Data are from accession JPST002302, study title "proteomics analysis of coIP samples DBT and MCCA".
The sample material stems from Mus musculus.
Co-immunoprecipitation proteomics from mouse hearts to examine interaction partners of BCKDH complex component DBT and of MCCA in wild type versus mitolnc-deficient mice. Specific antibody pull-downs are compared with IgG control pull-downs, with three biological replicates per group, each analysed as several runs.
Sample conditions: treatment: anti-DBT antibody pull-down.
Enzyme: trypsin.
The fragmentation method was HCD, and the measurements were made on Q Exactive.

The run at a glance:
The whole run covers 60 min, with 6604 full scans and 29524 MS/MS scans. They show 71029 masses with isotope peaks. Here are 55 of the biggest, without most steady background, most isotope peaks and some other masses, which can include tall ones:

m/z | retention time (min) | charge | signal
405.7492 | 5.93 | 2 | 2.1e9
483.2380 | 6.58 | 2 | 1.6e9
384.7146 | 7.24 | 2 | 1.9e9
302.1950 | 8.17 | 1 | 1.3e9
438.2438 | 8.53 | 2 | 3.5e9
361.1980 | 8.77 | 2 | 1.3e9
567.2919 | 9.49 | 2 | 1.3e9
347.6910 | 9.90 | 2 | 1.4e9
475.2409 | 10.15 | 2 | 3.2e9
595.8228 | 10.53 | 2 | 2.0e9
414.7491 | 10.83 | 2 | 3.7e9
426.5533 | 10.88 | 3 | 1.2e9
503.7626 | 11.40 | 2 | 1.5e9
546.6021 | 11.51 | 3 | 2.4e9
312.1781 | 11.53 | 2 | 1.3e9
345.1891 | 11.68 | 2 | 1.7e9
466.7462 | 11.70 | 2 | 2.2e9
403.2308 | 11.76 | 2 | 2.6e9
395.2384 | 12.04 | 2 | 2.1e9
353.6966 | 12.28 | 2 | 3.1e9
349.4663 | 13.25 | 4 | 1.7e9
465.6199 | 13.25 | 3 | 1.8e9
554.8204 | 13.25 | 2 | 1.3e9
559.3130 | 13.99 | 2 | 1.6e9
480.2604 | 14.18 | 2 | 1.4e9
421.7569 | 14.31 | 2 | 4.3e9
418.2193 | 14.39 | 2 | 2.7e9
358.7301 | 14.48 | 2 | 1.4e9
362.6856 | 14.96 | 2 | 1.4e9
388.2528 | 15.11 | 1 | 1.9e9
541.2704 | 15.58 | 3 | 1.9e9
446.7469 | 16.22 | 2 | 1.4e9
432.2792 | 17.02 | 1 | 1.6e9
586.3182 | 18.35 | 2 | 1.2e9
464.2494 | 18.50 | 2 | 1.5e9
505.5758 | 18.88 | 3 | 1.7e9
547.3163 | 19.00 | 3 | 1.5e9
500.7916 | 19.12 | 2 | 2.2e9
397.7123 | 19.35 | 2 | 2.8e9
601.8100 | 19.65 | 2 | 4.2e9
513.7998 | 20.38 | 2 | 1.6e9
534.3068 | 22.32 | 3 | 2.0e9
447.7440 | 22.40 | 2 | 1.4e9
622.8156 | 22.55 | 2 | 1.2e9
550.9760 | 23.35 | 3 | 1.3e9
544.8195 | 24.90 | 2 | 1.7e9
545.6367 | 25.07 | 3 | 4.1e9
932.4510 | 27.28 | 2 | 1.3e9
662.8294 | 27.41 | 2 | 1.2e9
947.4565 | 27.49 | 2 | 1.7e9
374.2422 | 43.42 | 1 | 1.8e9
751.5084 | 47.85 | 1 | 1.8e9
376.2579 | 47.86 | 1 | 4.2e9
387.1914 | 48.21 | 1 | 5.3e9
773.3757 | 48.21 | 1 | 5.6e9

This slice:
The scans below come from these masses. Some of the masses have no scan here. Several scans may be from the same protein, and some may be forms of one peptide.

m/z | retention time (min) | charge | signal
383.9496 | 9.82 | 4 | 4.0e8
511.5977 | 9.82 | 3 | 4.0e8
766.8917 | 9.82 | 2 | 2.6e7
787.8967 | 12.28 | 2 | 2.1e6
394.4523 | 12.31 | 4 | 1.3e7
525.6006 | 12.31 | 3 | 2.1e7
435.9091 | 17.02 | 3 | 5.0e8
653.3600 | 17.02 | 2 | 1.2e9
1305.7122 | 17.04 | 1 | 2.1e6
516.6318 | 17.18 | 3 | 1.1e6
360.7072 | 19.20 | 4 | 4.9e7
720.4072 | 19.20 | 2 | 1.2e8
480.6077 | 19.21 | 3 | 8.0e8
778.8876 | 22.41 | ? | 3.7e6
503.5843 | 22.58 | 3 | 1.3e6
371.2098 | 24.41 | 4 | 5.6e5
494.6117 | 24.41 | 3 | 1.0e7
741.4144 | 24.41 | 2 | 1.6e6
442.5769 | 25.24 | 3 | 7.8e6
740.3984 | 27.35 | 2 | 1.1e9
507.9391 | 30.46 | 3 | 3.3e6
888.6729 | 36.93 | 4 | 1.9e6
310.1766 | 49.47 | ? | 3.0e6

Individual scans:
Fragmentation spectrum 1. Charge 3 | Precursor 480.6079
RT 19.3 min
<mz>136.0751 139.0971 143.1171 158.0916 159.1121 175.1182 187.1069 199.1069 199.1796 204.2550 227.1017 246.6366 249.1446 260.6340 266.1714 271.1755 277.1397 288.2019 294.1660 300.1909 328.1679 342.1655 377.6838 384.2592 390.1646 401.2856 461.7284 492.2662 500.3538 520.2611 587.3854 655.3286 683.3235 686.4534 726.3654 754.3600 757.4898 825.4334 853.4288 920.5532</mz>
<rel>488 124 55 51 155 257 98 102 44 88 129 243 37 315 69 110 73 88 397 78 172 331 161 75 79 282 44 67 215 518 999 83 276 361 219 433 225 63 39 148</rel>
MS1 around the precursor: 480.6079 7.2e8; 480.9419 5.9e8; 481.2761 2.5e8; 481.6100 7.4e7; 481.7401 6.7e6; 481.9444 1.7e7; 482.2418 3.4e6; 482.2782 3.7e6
Best match: RHPEYAVSVLLR, confident
Source protein: Albumin (ALB, P02769, Bos taurus), a common contaminant
Fragment annotation:
immonium Y	136.0751
y1-17	158.0916
y1	175.1182
b3-18(2+)	187.1069
internal-PE-28	199.1069
internal-PE	227.1017
b4(2+)	260.6340
a2	266.1714
y2-17	271.1755
b2-17	277.1397
y2	288.2019
b2	294.1660
internal-SVL	300.1909
b5(2+)	342.1655
b6(2+)	377.6838
y3-17	384.2592
internal-PEY	390.1646
y3	401.2856
b8-18(2+)	461.7284
a4	492.2662
y4	500.3538
b4	520.2611
y5	587.3854
a5	655.3286
b5	683.3235
y6	686.4534
a6	726.3654
b6	754.3600
y7	757.4898
a7	825.4334
b7	853.4288
y8	920.5532

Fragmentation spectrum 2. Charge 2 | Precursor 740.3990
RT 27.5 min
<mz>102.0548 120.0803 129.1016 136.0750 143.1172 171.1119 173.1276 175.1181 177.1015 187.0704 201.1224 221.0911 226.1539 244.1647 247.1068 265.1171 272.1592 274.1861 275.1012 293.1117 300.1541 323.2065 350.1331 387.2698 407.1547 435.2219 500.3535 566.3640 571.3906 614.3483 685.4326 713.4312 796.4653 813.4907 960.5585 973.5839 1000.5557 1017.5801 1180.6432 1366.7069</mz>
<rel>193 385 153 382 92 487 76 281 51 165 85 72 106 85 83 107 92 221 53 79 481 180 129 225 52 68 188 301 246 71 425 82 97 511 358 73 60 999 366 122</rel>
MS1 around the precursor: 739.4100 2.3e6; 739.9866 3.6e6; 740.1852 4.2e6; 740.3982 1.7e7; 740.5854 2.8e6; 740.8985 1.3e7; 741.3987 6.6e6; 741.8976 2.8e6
Best match: LGEYGFQNAILVR, possible; or LGEYGFQNALIVR, possible
Source protein: Albumin (ALB, P02769, Bos taurus), a common contaminant
Fragment annotation (top candidate):
immonium E	102.0548
immonium F	120.0803
immonium Y	136.0750
a2	143.1172
b2	171.1119
y1	175.1181
internal-GE	187.0704
internal-YG	221.0911
internal-EY-28	265.1171
a3	272.1592
y2	274.1861
internal-EY-18	275.1012
internal-EY	293.1117
b3	300.1541
internal-GEY	350.1331
y3	387.2698
internal-GEYG	407.1547
y4	500.3535
y5	571.3906
y6	685.4326
y7-17	796.4653
y7	813.4907
y8	960.5585
y9-17	1000.5557
y9	1017.5801
y10	1180.6432
y12	1366.7069

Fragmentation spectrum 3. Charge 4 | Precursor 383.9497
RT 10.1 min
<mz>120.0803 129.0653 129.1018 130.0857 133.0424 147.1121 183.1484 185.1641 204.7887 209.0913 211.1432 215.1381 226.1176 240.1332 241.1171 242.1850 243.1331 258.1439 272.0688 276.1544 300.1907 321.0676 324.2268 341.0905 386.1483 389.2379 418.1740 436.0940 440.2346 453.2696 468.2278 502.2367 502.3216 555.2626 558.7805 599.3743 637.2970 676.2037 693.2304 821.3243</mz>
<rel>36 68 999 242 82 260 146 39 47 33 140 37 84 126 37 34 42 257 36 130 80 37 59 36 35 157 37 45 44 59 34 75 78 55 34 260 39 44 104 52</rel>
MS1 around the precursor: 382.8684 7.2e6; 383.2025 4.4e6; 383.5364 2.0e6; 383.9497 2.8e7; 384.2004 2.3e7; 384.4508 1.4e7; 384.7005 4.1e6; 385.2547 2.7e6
Best match: LKEC(cam)C(cam)DKPLLEK, confident
Source protein: Albumin (ALB, P02769, Bos taurus), a common contaminant
Fragment annotation:
y1-18	129.1018
y1-17	130.0857
immonium C(cam)	133.0424
y1	147.1121
b2	242.1850
y2-18	258.1439
y2	276.1544
y5(2+)	300.1907
internal-PLL	324.2268
y3	389.2379
internal-KEC(cam)	418.1740
internal-C(cam)C(cam)D	436.0940
internal-PLLE	453.2696
y4	502.3216
y5	599.3743
y10-18(2+)	637.2970

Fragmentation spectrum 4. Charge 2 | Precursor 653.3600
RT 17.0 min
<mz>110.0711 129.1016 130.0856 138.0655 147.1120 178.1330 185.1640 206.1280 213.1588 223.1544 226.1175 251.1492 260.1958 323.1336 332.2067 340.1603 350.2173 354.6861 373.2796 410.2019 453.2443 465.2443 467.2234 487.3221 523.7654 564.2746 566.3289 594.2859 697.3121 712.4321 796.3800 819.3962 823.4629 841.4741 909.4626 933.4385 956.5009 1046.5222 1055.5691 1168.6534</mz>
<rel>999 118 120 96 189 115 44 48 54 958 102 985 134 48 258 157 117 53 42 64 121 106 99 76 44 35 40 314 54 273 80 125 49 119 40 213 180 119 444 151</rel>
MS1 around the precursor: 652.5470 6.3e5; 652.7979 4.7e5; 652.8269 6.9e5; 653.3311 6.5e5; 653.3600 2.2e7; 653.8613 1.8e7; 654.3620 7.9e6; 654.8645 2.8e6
Best match: HLVDEPQNLIK, confident
Source protein: Albumin (ALB, P02769, Bos taurus), a common contaminant
Fragment annotation:
immonium H	110.0711
y1-18	129.1016
y1-17	130.0856
y1	147.1120
internal-LV-28	185.1640
internal-LV	213.1588
a2	223.1544
internal-PQ	226.1175
b2	251.1492
y2	260.1958
b3-18	332.2067
internal-PQN	340.1603
b3	350.2173
y3	373.2796
b7(2+)	410.2019
internal-PQNL	453.2443
b4	465.2443
b8(2+)	467.2234
y4	487.3221
b9(2+)	523.7654
internal-PQNLI	566.3289
b5	594.2859
y6	712.4321
b7	819.3962
y7-18	823.4629
y7	841.4741
b8	933.4385
y8	956.5009
b9	1046.5222
y9	1055.5691
y10	1168.6534

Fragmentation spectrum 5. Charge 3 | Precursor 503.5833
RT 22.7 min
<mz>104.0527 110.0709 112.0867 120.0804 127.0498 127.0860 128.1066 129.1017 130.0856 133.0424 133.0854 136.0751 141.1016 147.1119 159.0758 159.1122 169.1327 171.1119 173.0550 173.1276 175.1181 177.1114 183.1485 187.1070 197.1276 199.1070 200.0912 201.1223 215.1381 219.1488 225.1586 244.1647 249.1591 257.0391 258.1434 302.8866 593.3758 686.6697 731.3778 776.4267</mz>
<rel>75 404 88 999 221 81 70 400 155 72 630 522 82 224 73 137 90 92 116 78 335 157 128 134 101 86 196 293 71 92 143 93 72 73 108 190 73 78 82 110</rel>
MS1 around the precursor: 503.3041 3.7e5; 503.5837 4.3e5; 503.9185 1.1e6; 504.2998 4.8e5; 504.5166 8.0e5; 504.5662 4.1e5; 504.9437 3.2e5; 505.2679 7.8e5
Best match: no reliable match

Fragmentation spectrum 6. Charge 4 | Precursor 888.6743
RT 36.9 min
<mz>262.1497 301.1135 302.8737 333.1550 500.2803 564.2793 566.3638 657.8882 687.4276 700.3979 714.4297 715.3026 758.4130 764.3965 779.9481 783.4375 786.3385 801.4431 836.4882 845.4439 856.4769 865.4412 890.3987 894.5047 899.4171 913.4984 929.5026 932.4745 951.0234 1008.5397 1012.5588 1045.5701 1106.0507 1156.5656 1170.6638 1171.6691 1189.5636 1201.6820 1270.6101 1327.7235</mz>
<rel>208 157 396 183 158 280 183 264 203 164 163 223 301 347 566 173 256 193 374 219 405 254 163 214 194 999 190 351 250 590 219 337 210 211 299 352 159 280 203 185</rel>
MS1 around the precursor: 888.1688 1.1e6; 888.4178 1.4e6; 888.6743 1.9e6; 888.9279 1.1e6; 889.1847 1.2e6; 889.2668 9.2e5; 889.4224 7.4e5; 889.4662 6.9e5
Best match: KLSDQC(cam)TGLQ(deam)GFLVFHSFGGGTGSGFTSLLM(ox)ER, possible; or KLSDQC(cam)TGLQGFLVFHSFGGGTGSGFTSLLM(ox)ER via the M+1 peak, unlikely
Source protein: Tubulin alpha-4A chain (Tuba4a, P68368), if the peptide is right
Fragment annotation (top candidate):
y4-64	500.2803
y4	564.2793
y6-64	700.3979
b6-17	715.3026
y6	764.3965
y7-64	801.4431
y7	865.4412
b8	890.3987
y10	1156.5656
b11	1189.5636
b25(2+)	1270.6101

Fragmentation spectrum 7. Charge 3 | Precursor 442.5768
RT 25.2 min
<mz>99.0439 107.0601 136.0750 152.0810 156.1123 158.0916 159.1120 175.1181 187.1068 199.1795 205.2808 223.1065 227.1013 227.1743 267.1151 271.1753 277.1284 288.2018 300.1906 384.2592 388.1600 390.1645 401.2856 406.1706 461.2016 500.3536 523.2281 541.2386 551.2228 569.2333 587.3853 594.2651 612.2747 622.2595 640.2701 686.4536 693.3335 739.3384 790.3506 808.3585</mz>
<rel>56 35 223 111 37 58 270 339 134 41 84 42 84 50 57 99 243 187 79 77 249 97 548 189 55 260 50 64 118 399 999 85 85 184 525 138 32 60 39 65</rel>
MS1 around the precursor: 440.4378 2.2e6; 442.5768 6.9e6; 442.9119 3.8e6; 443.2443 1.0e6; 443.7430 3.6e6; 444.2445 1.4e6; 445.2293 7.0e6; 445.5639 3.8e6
Against scan 1, the neutral mass is about 114.09 Da lighter. Shared peaks include scan 1's y1, y2, y3, y4, y5 and y6. Shifted by that mass: that scan's b4 to 406.1706 (b3 here), b5 to 569.2333 (b4 here), b6 to 640.2701 (b5 here), b7 to 739.3384 (b6 here).
Best match: (ac)-HPEYAVSVLLR, likely
Source protein: Albumin (ALB, P02769, Bos taurus), a common contaminant, if the peptide is right
Fragment annotation:
immonium Y	136.0750
a1	152.0810
y1-17	158.0916
internal-VS-28	159.1120
y1	175.1181
internal-VS	187.1068
internal-LL-28	199.1795
internal-PE	227.1013
internal-LL	227.1743
y2-17	271.1753
b2	277.1284
y2	288.2018
internal-SVL	300.1906
y3-17	384.2592
b3-18	388.1600
internal-PEY	390.1645
y3	401.2856
b3	406.1706
internal-PEYA	461.2016
y4	500.3536
a4	541.2386
b4-18	551.2228
b4	569.2333
y5	587.3853
a5	612.2747
b5-18	622.2595
b5	640.2701
y6	686.4536
b6	739.3384
b7-18	808.3585

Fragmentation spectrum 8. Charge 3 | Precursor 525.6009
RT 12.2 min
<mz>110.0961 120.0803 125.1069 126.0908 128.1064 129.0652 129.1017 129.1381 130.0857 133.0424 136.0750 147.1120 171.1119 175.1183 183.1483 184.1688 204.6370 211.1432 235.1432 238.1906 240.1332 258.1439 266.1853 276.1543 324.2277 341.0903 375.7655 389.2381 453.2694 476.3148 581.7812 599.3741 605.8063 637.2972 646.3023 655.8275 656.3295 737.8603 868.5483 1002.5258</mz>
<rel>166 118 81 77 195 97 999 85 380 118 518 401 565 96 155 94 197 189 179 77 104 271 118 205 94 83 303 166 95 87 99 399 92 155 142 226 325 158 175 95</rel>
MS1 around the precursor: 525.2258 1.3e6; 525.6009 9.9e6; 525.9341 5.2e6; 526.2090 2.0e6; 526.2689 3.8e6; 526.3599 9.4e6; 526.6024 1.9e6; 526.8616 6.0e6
Compared with scan 3, the neutral mass is about 42.01 Da heavier. Recurring here: scan 3's y1, y2, y3 and y5.
Best match: (ac)-LKEC(cam)C(cam)DKPLLEK, probable
Source protein: Albumin (ALB, P02769, Bos taurus), a common contaminant
Fragment annotation:
a1	128.1064
y1-18	129.1017
y1-17	130.0857
immonium C(cam)	133.0424
y1	147.1120
y2-18	258.1439
b2-18	266.1853
y2	276.1543
internal-PLL	324.2277
y3	389.2381
internal-PLLE	453.2694
y9(2+)	581.7812
y5	599.3741
y10-18(2+)	637.2972
y10(2+)	646.3023
y8	1002.5258

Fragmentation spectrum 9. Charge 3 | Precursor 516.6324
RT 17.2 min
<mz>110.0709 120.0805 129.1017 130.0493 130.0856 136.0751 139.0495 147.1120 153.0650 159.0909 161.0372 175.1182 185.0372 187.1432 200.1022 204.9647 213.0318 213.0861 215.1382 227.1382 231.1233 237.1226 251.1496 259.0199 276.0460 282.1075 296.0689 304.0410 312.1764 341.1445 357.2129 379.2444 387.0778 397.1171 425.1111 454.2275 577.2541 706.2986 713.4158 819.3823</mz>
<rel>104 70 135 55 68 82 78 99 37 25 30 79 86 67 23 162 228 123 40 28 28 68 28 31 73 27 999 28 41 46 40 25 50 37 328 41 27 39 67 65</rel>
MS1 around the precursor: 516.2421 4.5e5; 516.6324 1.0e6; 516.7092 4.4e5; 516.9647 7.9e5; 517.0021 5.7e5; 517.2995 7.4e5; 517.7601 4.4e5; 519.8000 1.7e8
Best match: LKHLVDEPQN(deam)LIK, unlikely; or LKHLVDEPQ(deam)NLIK, unlikely
Source protein: Albumin (ALB, P02769, Bos taurus), a common contaminant, if the peptide is right
Fragment annotation (top candidate):
immonium H	110.0709
y1-18	129.1017
y1-17	130.0856
y1	147.1120
y3(2+)	187.1432
y6(2+)	357.2129
b3	379.2444
y6	713.4158

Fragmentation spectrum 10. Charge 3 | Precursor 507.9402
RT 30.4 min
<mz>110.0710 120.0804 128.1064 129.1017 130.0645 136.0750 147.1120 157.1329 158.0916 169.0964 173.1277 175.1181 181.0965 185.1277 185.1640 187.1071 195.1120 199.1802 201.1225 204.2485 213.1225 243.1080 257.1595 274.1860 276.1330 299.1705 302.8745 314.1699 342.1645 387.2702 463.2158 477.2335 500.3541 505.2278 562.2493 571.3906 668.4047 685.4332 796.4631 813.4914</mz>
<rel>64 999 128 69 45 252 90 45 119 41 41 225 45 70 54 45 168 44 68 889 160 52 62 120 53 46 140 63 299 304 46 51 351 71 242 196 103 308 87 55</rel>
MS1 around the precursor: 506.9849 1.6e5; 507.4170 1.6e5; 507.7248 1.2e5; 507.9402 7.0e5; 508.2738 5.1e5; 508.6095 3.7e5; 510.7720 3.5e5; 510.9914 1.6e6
Best match: (ac)-LGEYGFQNAILVR, possible; or (ac)-LGEYGFQNALIVR, possible
Source protein: Albumin (ALB, P02769, Bos taurus), a common contaminant
Fragment annotation (top candidate):
immonium F	120.0804
a1	128.1064
immonium Y	136.0750
y1-17	158.0916
y1	175.1181
a2	185.1277
b2-18	195.1120
b2	213.1225
internal-QN	243.1080
y2-17	257.1595
y2	274.1860
internal-FQ	276.1330
internal-NAI	299.1705
a3	314.1699
b3	342.1645
y3	387.2702
a4	477.2335
y4	500.3541
b4	505.2278
b5	562.2493
y5	571.3906
y6-17	668.4047
y6	685.4332
y7-17	796.4631
y7	813.4914

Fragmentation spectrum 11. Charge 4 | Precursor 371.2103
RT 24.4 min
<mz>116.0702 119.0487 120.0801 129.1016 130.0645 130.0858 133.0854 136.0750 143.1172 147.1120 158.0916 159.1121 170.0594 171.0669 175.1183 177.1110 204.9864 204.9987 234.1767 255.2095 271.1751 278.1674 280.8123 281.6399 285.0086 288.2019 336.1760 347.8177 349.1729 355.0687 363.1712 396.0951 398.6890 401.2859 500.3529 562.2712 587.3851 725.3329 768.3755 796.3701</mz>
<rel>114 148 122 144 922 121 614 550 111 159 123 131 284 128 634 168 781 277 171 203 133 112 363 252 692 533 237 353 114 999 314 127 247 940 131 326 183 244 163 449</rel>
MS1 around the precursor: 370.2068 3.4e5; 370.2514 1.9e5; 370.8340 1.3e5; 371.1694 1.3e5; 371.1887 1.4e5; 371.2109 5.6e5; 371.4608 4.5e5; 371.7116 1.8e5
Relative to scan 1, this peptide measures about 42.01 Da heavier. Recurring here: scan 1's y1, y2, y3, y4 and y5. Moved by the same mass, divided by the ion's charge: scan 1's b2 to 336.1760, b4 to 562.2712, b4(2+) to 281.6399, b5 to 725.3329, b5(2+) to 363.1712.
Best match: (ac)-RHPEYAVSVLLR, probable
Source protein: Albumin (ALB, P02769, Bos taurus), a common contaminant
Fragment annotation:
immonium Y	136.0750
y1-17	158.0916
y1	175.1183
y2-17	271.1751
b4(2+)	281.6399
y2	288.2019
b2	336.1760
b5(2+)	363.1712
b6(2+)	398.6890
y3	401.2859
y4	500.3529
b4	562.2712
y5	587.3851
b5	725.3329
a6	768.3755
b6	796.3701

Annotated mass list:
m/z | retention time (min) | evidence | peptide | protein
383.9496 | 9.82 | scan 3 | LKEC(cam)C(cam)DKPLLEK | ALB of Bos taurus, a contaminant
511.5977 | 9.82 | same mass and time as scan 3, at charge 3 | LKEC(cam)C(cam)DKPLLEK | ALB of Bos taurus, a contaminant
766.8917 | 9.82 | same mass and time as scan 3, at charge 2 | LKEC(cam)C(cam)DKPLLEK | ALB of Bos taurus, a contaminant
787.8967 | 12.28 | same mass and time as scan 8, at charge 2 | (ac)-LKEC(cam)C(cam)DKPLLEK | ALB of Bos taurus, a contaminant
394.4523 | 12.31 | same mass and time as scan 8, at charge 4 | (ac)-LKEC(cam)C(cam)DKPLLEK | ALB of Bos taurus, a contaminant
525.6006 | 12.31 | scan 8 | (ac)-LKEC(cam)C(cam)DKPLLEK | ALB of Bos taurus, a contaminant
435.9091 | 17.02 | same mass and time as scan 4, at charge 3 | HLVDEPQNLIK | ALB of Bos taurus, a contaminant
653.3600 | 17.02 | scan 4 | HLVDEPQNLIK | ALB of Bos taurus, a contaminant
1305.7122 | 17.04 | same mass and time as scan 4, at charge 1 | HLVDEPQNLIK | ALB of Bos taurus, a contaminant
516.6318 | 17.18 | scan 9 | LKHLVDEPQN(deam)LIK (only a guess) | ALB of Bos taurus, a contaminant, if the peptide is right
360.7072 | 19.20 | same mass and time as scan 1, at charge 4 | RHPEYAVSVLLR | ALB of Bos taurus, a contaminant
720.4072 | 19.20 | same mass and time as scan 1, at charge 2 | RHPEYAVSVLLR | ALB of Bos taurus, a contaminant
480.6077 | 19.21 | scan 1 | RHPEYAVSVLLR | ALB of Bos taurus, a contaminant
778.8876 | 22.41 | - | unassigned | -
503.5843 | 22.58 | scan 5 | unassigned | -
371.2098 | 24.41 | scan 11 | (ac)-RHPEYAVSVLLR | ALB of Bos taurus, a contaminant
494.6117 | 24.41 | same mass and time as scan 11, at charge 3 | (ac)-RHPEYAVSVLLR | ALB of Bos taurus, a contaminant
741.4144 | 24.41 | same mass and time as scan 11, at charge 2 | (ac)-RHPEYAVSVLLR | ALB of Bos taurus, a contaminant
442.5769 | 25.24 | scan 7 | (ac)-HPEYAVSVLLR (uncertain) | ALB of Bos taurus, a contaminant, if the peptide is right
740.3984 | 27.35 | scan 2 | LGEYGFQNAILVR (I or L uncertain) | ALB of Bos taurus, a contaminant
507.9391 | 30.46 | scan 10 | (ac)-LGEYGFQNAILVR (I or L uncertain) | ALB of Bos taurus, a contaminant
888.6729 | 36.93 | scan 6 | KLSDQC(cam)TGLQ(deam)GFLVFHSFGGGTGSGFTSLLM(ox)ER (only a guess) | Tuba4a, if the peptide is right
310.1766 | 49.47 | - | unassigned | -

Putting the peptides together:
- Scans 1, 2, 3, 4, 8, 10 and 11: 4 peptides of Albumin (ALB, P02769, Bos taurus), a common contaminant. These scans cover residues 298-309, 360-371, 402-412 and 421-433 of its 607 residues. Scans 7 and 9 may belong here too.